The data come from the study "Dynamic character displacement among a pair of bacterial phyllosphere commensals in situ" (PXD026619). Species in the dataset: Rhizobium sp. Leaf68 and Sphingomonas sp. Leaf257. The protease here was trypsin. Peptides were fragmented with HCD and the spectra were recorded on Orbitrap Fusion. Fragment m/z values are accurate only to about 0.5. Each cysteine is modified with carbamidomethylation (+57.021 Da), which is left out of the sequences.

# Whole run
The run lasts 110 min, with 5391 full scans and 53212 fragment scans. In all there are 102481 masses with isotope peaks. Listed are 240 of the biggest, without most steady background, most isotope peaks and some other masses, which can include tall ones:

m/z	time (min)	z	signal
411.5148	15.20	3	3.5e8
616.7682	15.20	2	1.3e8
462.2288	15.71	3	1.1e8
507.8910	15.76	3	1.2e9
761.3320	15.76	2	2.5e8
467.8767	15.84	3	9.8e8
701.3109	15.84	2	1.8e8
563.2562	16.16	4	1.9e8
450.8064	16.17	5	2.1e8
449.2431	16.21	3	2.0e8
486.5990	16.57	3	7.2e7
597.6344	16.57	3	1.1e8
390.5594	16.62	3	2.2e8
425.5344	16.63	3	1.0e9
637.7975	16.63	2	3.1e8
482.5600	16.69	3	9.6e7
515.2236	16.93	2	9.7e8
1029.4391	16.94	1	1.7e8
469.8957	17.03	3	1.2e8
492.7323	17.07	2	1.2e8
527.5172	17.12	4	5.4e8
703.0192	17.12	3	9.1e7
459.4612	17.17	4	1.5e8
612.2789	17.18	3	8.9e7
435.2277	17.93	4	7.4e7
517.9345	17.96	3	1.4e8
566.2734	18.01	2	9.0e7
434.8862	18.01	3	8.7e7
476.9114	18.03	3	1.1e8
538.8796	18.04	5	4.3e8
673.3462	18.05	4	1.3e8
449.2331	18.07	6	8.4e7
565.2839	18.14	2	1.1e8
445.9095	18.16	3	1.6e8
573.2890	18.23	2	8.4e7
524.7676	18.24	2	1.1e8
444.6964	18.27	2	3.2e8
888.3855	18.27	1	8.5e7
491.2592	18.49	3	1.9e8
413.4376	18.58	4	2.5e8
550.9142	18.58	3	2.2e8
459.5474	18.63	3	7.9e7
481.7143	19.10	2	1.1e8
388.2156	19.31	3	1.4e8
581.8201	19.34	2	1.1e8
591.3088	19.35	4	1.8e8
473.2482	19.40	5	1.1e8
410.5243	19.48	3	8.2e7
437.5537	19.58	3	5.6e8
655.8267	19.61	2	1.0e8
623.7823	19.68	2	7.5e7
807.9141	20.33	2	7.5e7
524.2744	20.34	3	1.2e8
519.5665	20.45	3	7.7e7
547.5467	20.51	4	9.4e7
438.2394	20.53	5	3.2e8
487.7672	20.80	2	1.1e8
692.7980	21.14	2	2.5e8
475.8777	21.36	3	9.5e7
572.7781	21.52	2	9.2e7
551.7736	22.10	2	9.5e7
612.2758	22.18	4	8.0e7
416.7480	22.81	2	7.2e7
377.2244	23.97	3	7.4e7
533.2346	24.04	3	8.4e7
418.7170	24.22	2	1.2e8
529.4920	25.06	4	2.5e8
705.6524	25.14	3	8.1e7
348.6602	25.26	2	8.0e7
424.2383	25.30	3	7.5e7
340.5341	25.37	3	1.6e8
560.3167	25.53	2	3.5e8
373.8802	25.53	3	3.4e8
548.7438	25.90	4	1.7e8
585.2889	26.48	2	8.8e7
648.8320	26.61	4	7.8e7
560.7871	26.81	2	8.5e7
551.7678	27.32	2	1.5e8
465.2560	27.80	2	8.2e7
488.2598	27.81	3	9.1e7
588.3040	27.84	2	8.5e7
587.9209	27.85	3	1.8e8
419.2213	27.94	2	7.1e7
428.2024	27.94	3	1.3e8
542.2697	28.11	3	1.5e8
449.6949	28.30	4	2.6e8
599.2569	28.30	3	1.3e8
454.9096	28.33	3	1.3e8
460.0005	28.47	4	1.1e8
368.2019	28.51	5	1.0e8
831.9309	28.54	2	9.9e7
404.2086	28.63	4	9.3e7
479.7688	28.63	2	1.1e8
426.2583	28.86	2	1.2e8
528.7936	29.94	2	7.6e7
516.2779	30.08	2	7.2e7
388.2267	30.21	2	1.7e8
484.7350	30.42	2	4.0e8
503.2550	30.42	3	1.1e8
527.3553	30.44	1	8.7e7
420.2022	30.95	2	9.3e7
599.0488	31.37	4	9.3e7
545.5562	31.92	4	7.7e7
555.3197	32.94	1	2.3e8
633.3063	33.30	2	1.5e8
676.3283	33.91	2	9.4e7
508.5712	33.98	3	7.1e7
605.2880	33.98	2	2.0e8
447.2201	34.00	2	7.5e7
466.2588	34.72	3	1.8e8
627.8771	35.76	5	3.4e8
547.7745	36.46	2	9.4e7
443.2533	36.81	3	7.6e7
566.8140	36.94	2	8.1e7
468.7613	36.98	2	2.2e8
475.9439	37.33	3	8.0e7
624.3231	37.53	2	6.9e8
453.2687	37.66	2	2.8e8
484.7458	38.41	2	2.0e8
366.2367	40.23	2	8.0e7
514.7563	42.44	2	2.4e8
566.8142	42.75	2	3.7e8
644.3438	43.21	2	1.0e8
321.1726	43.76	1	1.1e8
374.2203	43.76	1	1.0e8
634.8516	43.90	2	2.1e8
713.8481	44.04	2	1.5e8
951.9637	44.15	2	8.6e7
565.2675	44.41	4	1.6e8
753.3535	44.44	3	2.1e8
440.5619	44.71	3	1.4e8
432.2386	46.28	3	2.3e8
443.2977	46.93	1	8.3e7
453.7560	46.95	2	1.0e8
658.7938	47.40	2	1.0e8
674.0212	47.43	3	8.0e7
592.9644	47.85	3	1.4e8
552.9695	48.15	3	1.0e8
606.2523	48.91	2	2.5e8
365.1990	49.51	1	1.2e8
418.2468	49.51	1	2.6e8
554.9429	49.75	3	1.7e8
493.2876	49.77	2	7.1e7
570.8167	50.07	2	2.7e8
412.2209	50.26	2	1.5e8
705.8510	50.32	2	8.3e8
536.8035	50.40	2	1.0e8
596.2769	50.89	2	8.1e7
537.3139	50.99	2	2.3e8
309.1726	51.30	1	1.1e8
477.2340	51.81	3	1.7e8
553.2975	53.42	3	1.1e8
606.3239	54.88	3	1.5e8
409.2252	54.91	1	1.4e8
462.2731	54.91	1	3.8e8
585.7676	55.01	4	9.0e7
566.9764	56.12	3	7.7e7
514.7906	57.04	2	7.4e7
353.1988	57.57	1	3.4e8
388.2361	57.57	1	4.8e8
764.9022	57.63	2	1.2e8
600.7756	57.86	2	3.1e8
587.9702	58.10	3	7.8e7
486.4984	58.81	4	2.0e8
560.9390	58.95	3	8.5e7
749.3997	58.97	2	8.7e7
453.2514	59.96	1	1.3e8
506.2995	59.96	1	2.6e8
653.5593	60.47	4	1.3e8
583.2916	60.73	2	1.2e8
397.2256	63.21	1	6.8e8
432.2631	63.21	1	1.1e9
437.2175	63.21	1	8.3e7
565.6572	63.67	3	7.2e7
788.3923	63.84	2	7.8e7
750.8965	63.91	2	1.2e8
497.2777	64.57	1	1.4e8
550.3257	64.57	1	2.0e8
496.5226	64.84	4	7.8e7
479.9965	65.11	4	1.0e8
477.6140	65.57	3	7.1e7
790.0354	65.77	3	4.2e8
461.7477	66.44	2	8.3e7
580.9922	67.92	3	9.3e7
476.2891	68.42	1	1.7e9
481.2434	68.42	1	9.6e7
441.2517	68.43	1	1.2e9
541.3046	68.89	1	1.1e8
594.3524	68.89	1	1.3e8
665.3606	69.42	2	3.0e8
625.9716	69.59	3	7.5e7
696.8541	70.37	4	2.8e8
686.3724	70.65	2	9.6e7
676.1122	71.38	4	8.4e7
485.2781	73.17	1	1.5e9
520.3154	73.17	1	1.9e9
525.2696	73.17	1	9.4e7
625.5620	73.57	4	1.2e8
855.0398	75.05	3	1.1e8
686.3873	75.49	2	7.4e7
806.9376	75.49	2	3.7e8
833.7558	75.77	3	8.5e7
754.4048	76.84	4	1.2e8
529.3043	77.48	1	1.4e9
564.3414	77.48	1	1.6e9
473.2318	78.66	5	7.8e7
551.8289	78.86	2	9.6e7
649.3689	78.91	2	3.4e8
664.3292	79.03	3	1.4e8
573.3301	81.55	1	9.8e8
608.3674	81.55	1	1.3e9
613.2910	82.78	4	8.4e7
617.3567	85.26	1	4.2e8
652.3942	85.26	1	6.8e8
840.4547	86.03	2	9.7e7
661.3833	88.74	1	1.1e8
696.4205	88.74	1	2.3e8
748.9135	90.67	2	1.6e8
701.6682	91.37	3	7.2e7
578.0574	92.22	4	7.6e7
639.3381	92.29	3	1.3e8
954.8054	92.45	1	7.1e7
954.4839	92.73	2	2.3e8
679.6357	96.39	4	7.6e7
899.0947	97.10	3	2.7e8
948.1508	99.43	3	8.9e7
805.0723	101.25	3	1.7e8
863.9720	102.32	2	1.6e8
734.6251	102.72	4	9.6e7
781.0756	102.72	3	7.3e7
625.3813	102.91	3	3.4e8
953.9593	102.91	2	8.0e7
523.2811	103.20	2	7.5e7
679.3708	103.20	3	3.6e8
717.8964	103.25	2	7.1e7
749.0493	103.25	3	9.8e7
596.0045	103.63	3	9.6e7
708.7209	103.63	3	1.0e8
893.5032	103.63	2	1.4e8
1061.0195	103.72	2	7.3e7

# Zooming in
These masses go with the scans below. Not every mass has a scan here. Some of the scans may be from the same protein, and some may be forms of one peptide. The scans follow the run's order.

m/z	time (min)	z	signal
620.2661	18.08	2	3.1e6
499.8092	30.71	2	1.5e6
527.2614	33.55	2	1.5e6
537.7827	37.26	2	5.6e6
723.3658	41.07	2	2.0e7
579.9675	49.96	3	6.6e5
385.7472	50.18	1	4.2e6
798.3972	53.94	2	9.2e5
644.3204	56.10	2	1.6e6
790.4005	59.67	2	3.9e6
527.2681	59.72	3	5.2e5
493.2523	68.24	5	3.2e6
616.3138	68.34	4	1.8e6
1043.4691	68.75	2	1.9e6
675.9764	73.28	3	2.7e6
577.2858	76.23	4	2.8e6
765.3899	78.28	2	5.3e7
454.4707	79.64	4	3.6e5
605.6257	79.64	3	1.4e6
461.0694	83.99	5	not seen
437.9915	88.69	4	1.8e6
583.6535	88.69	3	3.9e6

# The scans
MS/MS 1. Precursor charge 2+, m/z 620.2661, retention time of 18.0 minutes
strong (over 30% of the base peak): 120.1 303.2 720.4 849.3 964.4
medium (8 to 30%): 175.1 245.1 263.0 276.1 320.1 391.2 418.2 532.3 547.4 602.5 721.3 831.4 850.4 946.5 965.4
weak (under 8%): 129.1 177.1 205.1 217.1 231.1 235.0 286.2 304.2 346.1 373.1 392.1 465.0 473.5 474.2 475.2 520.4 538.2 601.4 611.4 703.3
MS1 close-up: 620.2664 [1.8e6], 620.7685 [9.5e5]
Candidates, best first:
- AGFDETSNDQR, probability 0.99
Annotation: 120.1 is Imm-F; 129.1 is b2; 175.1 is y1; 276.1 is b3; 286.2 is y2-NH3; 303.2 is y2; 373.1 is b4-H2O; 391.2 is b4; 392.1 is b4+i; 418.2 is y3; 520.4 is b5; 532.3 is y4; 547.4 is y9-H2O^2; 611.4 is p-H2O^2; 703.3 is y6-NH3; 720.4 is y6; 721.3 is y6+i; 831.4 is y7-H2O; 849.3 is y7; 850.4 is y7+i; 946.5 is y8-H2O; 964.4 is y8; 965.4 is y8+i

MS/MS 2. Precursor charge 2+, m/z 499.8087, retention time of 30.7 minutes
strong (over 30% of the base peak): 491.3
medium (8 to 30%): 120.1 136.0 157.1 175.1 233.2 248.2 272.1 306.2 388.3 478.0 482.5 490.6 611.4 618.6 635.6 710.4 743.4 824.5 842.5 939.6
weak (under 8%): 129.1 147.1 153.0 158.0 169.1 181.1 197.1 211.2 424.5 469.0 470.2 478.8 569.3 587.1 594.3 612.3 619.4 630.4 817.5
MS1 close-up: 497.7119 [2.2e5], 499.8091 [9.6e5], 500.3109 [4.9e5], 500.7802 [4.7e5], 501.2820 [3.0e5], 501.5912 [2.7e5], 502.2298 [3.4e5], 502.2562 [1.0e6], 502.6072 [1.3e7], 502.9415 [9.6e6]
Candidates, best first:
- RVILEVNR, probability 0.99
Annotation: 129.1 is a1; 157.1 is y1-H2O; 175.1 is y1; 272.1 is y2-NH3; 306.2 is b5^2; 388.3 is y3; 482.5 is b4; 490.6 is p-H2O^2; 594.3 is b5-NH3; 611.4 is b5; 630.4 is y5; 710.4 is b6; 743.4 is y6; 824.5 is b7; 842.5 is y7

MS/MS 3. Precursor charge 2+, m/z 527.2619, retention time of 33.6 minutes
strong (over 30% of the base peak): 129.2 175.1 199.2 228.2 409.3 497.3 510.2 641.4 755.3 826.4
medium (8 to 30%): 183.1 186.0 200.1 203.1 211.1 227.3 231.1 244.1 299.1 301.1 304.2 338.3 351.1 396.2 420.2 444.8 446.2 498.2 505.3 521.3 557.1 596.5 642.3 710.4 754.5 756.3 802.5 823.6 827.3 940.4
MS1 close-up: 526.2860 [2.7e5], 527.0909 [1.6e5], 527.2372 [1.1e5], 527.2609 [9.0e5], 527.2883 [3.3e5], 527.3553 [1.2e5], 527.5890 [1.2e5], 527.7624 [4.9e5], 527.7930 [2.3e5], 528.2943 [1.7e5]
Candidates, best first:
- LNANMTAYR, probability 0.99
Annotation: 175.1 is y1; 211.1 is b2-NH3; 228.2 is b2; 299.1 is b3; 338.3 is y2; 396.2 is b4-NH3; 409.3 is y3; 510.2 is y4; 641.4 is y5; 642.3 is y5+i; 755.3 is y6; 756.3 is y6+i; 826.4 is y7; 827.3 is y7+i; 940.4 is y8

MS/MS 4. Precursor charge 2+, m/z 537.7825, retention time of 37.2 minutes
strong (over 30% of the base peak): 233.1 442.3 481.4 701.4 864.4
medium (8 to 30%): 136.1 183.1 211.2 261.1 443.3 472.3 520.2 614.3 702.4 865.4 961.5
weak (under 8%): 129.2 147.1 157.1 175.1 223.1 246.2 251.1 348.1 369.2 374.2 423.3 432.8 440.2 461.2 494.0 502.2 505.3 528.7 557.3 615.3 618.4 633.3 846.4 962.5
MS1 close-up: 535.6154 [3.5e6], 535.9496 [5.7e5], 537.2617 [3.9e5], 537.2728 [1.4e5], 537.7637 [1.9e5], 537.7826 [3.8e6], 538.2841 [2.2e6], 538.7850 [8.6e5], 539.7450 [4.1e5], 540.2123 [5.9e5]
Candidates, best first:
- LPYSGDPVAR, probability 0.99
Annotation: 136.1 is Imm-Y; 157.1 is y1-H2O; 175.1 is y1; 183.1 is a2; 211.2 is b2; 246.2 is y2; 374.2 is b3; 432.8 is y8^2; 442.3 is y4; 461.2 is b4; 472.3 is y9-H2O^2; 481.4 is y9^2; 528.7 is p-H2O^2; 557.3 is y5; 614.3 is y6; 633.3 is b6; 701.4 is y7; 702.4 is y7+i; 846.4 is y8-H2O; 864.4 is y8; 865.4 is y8+i; 961.5 is y9; 962.5 is y9+i

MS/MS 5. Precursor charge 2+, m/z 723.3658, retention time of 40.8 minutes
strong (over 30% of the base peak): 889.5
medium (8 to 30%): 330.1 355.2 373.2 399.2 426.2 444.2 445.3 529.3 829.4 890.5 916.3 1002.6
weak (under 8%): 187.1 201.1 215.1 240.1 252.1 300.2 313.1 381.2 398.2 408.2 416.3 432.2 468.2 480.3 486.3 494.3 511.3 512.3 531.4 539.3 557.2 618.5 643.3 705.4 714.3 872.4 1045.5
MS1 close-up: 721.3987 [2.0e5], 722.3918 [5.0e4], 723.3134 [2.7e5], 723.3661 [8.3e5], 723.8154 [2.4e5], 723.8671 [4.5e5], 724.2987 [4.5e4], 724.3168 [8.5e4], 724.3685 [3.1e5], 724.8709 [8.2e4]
Candidates, best first:
- ADGSLIPSSSVGNNK, probability 0.99
Annotation: 187.1 is b2; 313.1 is b4-H2O; 416.3 is a5; 426.2 is b5-H2O; 432.2 is y4; 444.2 is b5; 529.3 is a6; 531.4 is y5; 539.3 is b6-H2O; 557.2 is b6; 705.4 is y7; 714.3 is p-H2O^2; 872.4 is y9-NH3; 889.5 is y9; 890.5 is y9+i; 1002.6 is y10

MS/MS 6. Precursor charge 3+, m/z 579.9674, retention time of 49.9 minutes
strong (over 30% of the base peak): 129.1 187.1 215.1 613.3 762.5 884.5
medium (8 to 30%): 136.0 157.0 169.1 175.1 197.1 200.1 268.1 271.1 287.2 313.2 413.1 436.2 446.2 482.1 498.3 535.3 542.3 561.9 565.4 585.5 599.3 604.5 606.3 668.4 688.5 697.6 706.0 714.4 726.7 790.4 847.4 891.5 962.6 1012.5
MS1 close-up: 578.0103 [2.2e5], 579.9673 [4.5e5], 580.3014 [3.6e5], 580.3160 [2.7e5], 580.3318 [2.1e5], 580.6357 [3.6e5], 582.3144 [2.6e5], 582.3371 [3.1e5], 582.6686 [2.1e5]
Candidates, best first:
- TLLGQGGVQGLDGETHR, probability 0.99
Annotation: 175.1 is y1; 187.1 is a2; 197.1 is b2-H2O; 215.1 is b2; 413.1 is y3; 542.3 is y4; 599.3 is y5; 604.5 is y12-H2O^2; 613.3 is y12^2; 668.4 is y13-H2O^2; 706.0 is y14^2; 714.4 is y6; 762.5 is y15^2; 884.5 is y8; 1012.5 is y9

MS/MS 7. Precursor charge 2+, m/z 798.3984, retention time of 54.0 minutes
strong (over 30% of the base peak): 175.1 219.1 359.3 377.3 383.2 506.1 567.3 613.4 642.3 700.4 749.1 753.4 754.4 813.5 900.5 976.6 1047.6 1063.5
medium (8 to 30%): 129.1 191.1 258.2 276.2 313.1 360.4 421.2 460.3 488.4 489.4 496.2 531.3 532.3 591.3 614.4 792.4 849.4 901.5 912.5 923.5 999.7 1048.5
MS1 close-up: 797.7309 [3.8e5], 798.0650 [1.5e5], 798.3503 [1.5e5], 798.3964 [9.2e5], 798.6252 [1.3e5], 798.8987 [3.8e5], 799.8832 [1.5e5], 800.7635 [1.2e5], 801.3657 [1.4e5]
Candidates, best first:
- M[Oxidation]ASATAFSLSPQAAAR, probability 0.99
Annotation: 175.1 is y1; 191.1 is a2; 219.1 is b2; 377.3 is b4; 460.3 is b5-H2O; 531.3 is b6-H2O; 532.3 is b6-NH3; 613.4 is y6; 614.4 is y6+i; 700.4 is y7; 813.5 is y8; 900.5 is y9; 901.5 is y9+i; 1047.6 is y10; 1048.5 is y10+i

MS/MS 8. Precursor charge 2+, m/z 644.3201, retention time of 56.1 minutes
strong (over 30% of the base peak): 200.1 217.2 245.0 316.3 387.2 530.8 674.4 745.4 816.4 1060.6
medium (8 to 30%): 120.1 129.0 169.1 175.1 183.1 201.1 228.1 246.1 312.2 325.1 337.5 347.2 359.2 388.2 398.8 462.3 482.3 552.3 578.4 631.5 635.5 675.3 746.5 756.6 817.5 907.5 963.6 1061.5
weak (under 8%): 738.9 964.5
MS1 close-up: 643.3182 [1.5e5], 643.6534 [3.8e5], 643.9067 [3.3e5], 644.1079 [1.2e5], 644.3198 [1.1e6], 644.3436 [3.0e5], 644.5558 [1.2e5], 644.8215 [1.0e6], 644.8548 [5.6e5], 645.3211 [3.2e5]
Candidates, best first:
- NLPFAAPDDTAR, probability 0.99
Annotation: 120.1 is Imm-F; 175.1 is y1; 200.1 is a2; 228.1 is b2; 325.1 is b3; 347.2 is y3; 462.3 is y4; 482.3 is y9^2; 530.8 is y10^2; 578.4 is y11-H2O^2; 635.5 is p-H2O^2; 674.4 is y6; 675.3 is y6+i; 745.4 is y7; 746.5 is y7+i; 816.4 is y8; 817.5 is y8+i; 963.6 is y9; 964.5 is y9+i; 1060.6 is y10; 1061.5 is y10+i

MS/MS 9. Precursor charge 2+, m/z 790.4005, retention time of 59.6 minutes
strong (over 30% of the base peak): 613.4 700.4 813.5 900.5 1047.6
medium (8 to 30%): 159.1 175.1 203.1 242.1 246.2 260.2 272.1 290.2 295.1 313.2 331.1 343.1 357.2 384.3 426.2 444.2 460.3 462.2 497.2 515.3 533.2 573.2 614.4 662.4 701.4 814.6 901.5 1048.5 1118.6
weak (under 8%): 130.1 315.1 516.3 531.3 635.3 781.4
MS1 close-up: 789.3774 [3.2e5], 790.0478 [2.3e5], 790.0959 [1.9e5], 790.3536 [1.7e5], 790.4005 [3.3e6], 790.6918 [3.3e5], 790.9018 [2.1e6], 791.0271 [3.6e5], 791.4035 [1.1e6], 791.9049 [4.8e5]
Compared with scan 7, the neutral mass is about 16.00 Da lighter. Shared peaks include that scan's y6, y7, y8, y9 and y10. Shifted by that mass: that scan's b2 to 203.1.
Candidates, best first:
- MASATAFSLSPQAAAR, probability 0.99
Annotation: 175.1 is y1 or a2; 203.1 is b2; 246.2 is y2; 272.1 is b3-H2O; 290.2 is b3; 343.1 is b4-H2O; 444.2 is b5-H2O; 462.2 is b5; 515.3 is b6-H2O; 533.2 is b6; 613.4 is y6; 614.4 is y6+i; 662.4 is b7-H2O; 700.4 is y7; 701.4 is y7+i; 781.4 is p-H2O^2; 813.5 is y8; 814.6 is y8+i; 900.5 is y9; 901.5 is y9+i; 1047.6 is y10; 1048.5 is y10+i; 1118.6 is y11

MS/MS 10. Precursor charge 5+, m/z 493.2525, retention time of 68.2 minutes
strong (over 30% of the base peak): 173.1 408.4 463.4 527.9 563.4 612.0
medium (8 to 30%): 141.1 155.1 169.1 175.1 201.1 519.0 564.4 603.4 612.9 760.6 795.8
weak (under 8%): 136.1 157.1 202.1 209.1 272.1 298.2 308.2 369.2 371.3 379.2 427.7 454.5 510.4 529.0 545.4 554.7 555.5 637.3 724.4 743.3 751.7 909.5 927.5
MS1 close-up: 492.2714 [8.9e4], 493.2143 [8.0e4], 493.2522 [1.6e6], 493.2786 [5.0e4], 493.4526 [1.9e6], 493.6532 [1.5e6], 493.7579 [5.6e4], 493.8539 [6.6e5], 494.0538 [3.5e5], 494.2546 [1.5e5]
Candidates, best first:
- AEGGSYGLHAPSLPAEALSWHRR, probability 0.99
Annotation: 136.1 is Imm-Y; 157.1 is y1-H2O; 173.1 is a2; 175.1 is y1; 201.1 is b2; 371.3 is y5^2; 463.4 is y7^2; 527.9 is y8^2; 563.4 is y9^2; 612.0 is y10^2 or b13-H2O^2; 637.3 is y4-NH3; 724.4 is y5-NH3; 760.6 is y13^2 or b16-H2O^2; 795.8 is y14^2 or b17-H2O^2

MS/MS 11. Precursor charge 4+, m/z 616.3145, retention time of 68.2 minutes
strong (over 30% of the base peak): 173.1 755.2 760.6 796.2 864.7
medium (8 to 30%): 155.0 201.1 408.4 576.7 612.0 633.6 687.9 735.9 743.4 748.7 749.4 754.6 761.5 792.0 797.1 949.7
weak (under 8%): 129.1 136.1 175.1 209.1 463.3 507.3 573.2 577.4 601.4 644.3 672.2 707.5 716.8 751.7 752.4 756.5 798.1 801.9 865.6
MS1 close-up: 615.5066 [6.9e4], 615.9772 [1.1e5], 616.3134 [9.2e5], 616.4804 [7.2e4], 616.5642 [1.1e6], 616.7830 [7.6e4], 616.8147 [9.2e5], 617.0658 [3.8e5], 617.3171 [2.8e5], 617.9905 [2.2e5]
Candidates, best first:
- AEGGSYGLHAPSLPAEALSWHRR, probability 0.99
Annotation: 136.1 is Imm-Y; 173.1 is a2; 175.1 is y1; 201.1 is b2; 507.3 is y13^3; 576.7 is y15^3; 633.6 is y17^3; 687.9 is y18^3; 735.9 is y20^3; 755.2 is y21^3; 760.6 is y13^2; 796.2 is y14^2; 864.7 is y15^2; 949.7 is y17^2

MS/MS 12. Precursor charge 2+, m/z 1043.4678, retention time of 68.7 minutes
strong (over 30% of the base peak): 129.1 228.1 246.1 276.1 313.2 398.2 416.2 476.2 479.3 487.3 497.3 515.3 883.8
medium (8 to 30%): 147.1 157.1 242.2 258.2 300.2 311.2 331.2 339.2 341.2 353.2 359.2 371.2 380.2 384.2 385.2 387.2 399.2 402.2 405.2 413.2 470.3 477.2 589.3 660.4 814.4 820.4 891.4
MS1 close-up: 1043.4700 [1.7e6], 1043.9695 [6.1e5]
Candidates, best first:
- SSALGVADSYDEACALAEEK, probability 0.99
Annotation: 129.1 is y1-H2O; 147.1 is y1 or a2; 157.1 is b2-H2O; 228.1 is b3-H2O; 246.1 is b3; 258.2 is y2-H2O; 276.1 is y2; 331.2 is a4; 341.2 is b4-H2O; 359.2 is b4; 387.2 is y3-H2O; 398.2 is b5-H2O; 405.2 is y3; 416.2 is b5; 476.2 is y4; 477.2 is y4+i; 487.3 is a6; 497.3 is b6-H2O; 515.3 is b6; 589.3 is y5; 660.4 is y6; 820.4 is y7; 891.4 is y8

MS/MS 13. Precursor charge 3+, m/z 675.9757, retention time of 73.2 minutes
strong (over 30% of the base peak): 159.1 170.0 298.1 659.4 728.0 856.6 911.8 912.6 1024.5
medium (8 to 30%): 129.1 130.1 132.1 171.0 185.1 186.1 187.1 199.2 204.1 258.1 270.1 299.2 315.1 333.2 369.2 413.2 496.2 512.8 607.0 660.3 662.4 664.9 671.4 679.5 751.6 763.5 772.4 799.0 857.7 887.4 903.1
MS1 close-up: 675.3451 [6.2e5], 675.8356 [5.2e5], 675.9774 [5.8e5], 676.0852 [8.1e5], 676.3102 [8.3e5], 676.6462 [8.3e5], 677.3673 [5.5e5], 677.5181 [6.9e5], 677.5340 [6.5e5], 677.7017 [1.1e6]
Candidates, best first:
- WQDAALEGMHDIYYGTR, probability 0.99
Annotation: 159.1 is Imm-W; 258.1 is y2-H2O; 298.1 is b2-NH3; 315.1 is b2; 333.2 is y3; 413.2 is b3-NH3; 496.2 is y4; 512.8 is y8^2; 607.0 is y10^2; 659.4 is y5; 660.3 is y5+i; 662.4 is y11-H2O^2; 671.4 is y11^2; 728.0 is y12^2; 763.5 is y13^2; 772.4 is y6; 799.0 is y14^2; 856.6 is y15^2; 887.4 is y7; 1024.5 is y8

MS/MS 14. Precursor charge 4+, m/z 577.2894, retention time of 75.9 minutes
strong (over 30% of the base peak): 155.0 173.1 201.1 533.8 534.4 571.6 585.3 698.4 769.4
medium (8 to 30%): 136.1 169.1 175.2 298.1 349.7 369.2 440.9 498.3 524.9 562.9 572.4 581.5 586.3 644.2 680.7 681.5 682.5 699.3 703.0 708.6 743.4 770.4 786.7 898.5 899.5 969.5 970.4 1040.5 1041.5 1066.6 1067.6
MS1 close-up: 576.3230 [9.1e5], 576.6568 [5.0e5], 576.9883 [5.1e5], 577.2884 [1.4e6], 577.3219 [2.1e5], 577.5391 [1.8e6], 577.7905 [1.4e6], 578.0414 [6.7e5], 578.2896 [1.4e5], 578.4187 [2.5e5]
Compared with scan 11, the neutral mass is about 156.10 Da lighter. The peaks in common include that scan's b2 and y1. Moved by the same mass, divided by the ion's charge: scan 11's y15^2 to 786.7 (y14^2 here), y21^3 to 703.0 (y20^3 here).
Candidates, best first:
- AEGGSYGLHAPSLPAEALSWHR, probability 0.99
Annotation: 136.1 is Imm-Y; 173.1 is a2; 175.2 is y1; 201.1 is b2; 349.7 is y5^2; 498.3 is y3; 533.8 is y9^2; 581.5 is y16^3 or y10-H2O^2; 585.3 is y4; 586.3 is y4+i; 698.4 is y5; 699.3 is y5+i; 703.0 is y20^3; 769.4 is y6; 770.4 is y6+i; 786.7 is y14^2; 898.5 is y7; 899.5 is y7+i; 969.5 is y8; 970.4 is y8+i; 1040.5 is b11; 1041.5 is b11+i; 1066.6 is y9; 1067.6 is y9+i

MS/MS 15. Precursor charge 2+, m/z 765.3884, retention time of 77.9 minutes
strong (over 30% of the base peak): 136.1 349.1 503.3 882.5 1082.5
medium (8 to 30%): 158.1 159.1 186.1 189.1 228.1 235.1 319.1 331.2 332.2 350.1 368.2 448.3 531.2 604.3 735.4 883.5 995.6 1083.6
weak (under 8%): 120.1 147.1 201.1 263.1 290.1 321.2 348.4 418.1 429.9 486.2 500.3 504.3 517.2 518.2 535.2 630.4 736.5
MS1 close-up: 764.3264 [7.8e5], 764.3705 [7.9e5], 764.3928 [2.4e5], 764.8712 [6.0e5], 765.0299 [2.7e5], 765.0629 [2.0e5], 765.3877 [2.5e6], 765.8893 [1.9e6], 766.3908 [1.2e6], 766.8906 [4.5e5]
Candidates, best first:
- NAYVSIFMTPSTAK, probability 0.99
Annotation: 120.1 is Imm-F; 136.1 is Imm-Y; 147.1 is y1; 158.1 is a2; 186.1 is b2; 201.1 is y2-NH3; 319.1 is y3; 321.2 is a3; 331.2 is b3-H2O; 332.2 is b3-NH3; 349.1 is b3; 350.1 is b3+i; 368.2 is y7^2; 448.3 is b4; 503.3 is y5; 504.3 is y5+i; 517.2 is b5-H2O; 518.2 is b5-NH3; 535.2 is b5; 604.3 is y6; 630.4 is b6-H2O; 735.4 is y7; 736.5 is y7+i; 882.5 is y8; 883.5 is y8+i; 995.6 is y9; 1082.5 is y10; 1083.6 is y10+i

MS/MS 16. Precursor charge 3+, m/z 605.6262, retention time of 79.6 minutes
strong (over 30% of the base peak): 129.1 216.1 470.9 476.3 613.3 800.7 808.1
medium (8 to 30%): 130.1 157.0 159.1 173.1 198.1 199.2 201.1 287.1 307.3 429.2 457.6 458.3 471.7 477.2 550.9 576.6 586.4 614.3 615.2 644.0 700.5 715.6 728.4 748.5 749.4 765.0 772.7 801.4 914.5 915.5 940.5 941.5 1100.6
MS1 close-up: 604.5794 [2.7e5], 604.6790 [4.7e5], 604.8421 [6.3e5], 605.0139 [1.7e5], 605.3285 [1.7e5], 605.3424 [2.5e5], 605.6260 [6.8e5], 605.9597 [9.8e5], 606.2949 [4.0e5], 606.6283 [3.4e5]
Candidates, best first:
- SKAELDAWWDHPFGR, probability 0.99
Annotation: 157.0 is y1-H2O; 159.1 is Imm-W; 198.1 is b2-H2O; 199.2 is b2-NH3; 216.1 is b2; 287.1 is b3; 307.3 is y5^2; 457.6 is y7^2; 476.3 is y4; 477.2 is y4+i; 550.9 is y8^2; 576.6 is y14^3; 586.4 is y9^2; 613.3 is y5; 614.3 is y5+i; 644.0 is y10^2; 700.5 is y11^2; 728.4 is y6; 765.0 is y12^2; 800.7 is y13^2; 914.5 is y7; 915.5 is y7+i; 1100.6 is y8

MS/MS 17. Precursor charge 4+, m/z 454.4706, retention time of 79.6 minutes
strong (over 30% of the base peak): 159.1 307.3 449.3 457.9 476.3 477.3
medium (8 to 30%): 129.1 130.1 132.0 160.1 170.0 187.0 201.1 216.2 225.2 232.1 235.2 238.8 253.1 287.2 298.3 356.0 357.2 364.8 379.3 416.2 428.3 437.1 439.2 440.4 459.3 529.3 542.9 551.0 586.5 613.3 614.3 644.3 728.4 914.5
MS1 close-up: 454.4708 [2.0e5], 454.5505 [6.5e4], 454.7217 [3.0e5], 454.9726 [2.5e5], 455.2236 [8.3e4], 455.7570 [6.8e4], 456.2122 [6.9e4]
Same neutral mass as scan 16, in a different charge state and at about the same time. The peaks in common include that scan's y4, y5, y5^2, y6, y7, y7^2, y8^2 and y9^2.
Candidates, best first:
- SKAELDAWWDHPFGR, probability 0.99
Annotation: 159.1 is Imm-W; 216.2 is b2; 232.1 is y2; 238.8 is y4^2; 287.2 is b3; 307.3 is y5^2; 364.8 is y6^2; 379.3 is y3; 416.2 is b4; 457.9 is y7^2; 459.3 is y4-NH3; 476.3 is y4; 477.3 is y4+i; 529.3 is b5; 551.0 is y8^2; 586.5 is y9^2; 613.3 is y5; 614.3 is y5+i; 644.3 is b6; 728.4 is y6; 914.5 is y7

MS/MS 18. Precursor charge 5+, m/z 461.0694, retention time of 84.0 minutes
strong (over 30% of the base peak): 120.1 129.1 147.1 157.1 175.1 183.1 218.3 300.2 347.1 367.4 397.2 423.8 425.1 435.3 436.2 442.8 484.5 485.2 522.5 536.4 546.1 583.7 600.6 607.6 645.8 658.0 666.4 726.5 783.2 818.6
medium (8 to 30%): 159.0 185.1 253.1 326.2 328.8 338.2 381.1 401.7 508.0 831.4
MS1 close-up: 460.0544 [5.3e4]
Candidates, best first:
- GVPIDAIAIHDKGPAIAAFLRR, probability 0.99
Annotation: 120.1 is Imm-F; 129.1 is a2; 157.1 is b2; 175.1 is y1; 367.4 is b4 or y6^2; 508.0 is y9^2; 522.5 is y14^3; 546.1 is y15^3; 600.6 is y11^2; 658.0 is y12^2 or b20^3; 666.4 is b7; 726.5 is y13^2; 783.2 is y14^2; 818.6 is y15^2

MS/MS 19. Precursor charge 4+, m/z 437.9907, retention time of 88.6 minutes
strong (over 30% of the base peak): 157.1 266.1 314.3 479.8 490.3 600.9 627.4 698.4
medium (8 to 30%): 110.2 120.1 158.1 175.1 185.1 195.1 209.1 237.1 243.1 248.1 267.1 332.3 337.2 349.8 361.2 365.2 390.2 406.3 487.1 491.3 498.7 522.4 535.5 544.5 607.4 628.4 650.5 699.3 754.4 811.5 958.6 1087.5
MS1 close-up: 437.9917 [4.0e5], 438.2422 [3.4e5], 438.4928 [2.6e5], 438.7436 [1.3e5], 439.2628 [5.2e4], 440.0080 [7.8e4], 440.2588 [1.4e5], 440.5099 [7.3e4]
Candidates, best first:
- AIAGHVIEFLAHEVSR, probability 0.99
Annotation: 110.2 is Imm-H; 120.1 is Imm-F; 157.1 is y1-H2O or a2; 175.1 is y1; 185.1 is b2; 314.3 is y5^2; 349.8 is y6^2; 361.2 is y3; 406.3 is y7^2; 479.8 is y8^2; 490.3 is y4; 491.3 is y4+i; 498.7 is y13^3; 522.4 is y14^3; 535.5 is y9-H2O^2; 544.5 is y9^2; 600.9 is y10^2; 627.4 is y5; 628.4 is y5+i; 650.5 is y11^2; 698.4 is y6; 699.3 is y6+i; 811.5 is y7; 958.6 is y8; 1087.5 is y9

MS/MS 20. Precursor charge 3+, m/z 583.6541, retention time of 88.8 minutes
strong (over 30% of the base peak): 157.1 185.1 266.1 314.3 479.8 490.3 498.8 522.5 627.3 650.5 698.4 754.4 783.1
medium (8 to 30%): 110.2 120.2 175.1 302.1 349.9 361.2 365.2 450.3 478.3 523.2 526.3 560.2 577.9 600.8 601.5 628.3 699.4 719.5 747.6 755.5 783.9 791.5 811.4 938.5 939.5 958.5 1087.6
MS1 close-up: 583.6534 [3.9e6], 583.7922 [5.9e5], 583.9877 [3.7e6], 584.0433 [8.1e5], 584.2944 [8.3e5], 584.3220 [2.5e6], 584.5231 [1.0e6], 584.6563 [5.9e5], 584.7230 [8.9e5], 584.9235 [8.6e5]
The same neutral mass as scan 19, at another charge and at about the same time. Recurring here: that scan's y7, y8, y8^2, y9, y10^2, y11^2, y13^3 and y14^3.
Candidates, best first:
- AIAGHVIEFLAHEVSR, probability 0.99
Annotation: 110.2 is Imm-H; 120.2 is Imm-F; 157.1 is a2 or y1-H2O; 175.1 is y1; 185.1 is b2; 314.3 is y5^2; 349.9 is y6^2; 361.2 is y3; 450.3 is b5; 479.8 is y8^2; 490.3 is y4; 498.8 is y13^3; 522.5 is y14^3; 526.3 is b10^2; 560.2 is y15^3; 577.9 is p-H2O^3; 600.8 is y10^2; 627.3 is y5; 628.3 is y5+i; 650.5 is y11^2; 698.4 is y6; 699.4 is y6+i; 747.6 is y13^2; 783.1 is y14^2; 791.5 is b8; 811.4 is y7; 938.5 is b9; 939.5 is b9+i; 958.5 is y8; 1087.6 is y9

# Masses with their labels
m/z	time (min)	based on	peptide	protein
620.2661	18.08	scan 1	AGFDETSNDQR	DNA-binding protein (A0A7Y7QZA1)
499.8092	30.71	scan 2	RVILEVNR	Acetyl-CoA hydrolase (A0A147I9T6)
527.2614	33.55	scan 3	LNANMTAYR	Acetyl-CoA hydrolase (A0A147I9T6)
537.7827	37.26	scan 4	LPYSGDPVAR	Acetyl-CoA hydrolase (A0A147I9T6)
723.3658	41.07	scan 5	ADGSLIPSSSVGNNK	Acetyl-CoA hydrolase (A0A147I9T6)
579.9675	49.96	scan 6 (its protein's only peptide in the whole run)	TLLGQGGVQGLDGETHR	Cytochrome P450 (A0A7Y7QYX9) (rests on one peptide)
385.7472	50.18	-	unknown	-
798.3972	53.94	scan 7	M[Oxidation]ASATAFSLSPQAAAR	Acetyl-CoA hydrolase (A0A147I9T6)
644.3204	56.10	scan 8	NLPFAAPDDTAR	Acetyl-CoA hydrolase (A0A147I9T6)
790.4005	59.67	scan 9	MASATAFSLSPQAAAR	Acetyl-CoA hydrolase (A0A147I9T6)
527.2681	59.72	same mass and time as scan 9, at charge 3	MASATAFSLSPQAAAR	Acetyl-CoA hydrolase (A0A147I9T6)
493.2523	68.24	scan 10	AEGGSYGLHAPSLPAEALSWHRR	Acetyl-CoA hydrolase (A0A147I9T6)
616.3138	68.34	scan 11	AEGGSYGLHAPSLPAEALSWHRR	Acetyl-CoA hydrolase (A0A147I9T6)
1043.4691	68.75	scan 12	SSALGVADSYDEACALAEEK	DNA-binding protein (A0A7Y7QZA1)
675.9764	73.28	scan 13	WQDAALEGMHDIYYGTR	Acetyl-CoA hydrolase (A0A147I9T6)
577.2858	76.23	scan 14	AEGGSYGLHAPSLPAEALSWHR	Acetyl-CoA hydrolase (A0A147I9T6)
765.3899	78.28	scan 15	NAYVSIFMTPSTAK	Acetyl-CoA hydrolase (A0A147I9T6)
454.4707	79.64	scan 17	SKAELDAWWDHPFGR	DNA-binding protein (A0A7Y7QZA1)
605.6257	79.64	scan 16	SKAELDAWWDHPFGR	DNA-binding protein (A0A7Y7QZA1)
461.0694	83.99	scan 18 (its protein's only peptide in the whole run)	GVPIDAIAIHDKGPAIAAFLRR	Redoxin family protein (A0ABU5LTU1) (rests on one peptide)
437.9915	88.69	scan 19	AIAGHVIEFLAHEVSR	Acetyl-CoA hydrolase (A0A147I9T6)
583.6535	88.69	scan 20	AIAGHVIEFLAHEVSR	Acetyl-CoA hydrolase (A0A147I9T6)

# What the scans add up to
- Scans 1, 12, 16 and 17: 3 peptides of DNA-binding protein (HKX05_10455, A0A7Y7QZA1, Sphingomonas sanguinis). These scans cover residues 13-38 and 58-77 of its 125 residues.
- Scans 2, 3, 4, 5, 7, 8, 9, 10, 11, 13, 14, 15, 19 and 20: 11 peptides of Acetyl-CoA hydrolase (HKX05_14720, A0A147I9T6, Sphingomonas sanguinis). These scans cover residues 90-99, 141-155, 163-187, 228-255, 310-334, 394-407 and 472-494 of its 504 residues.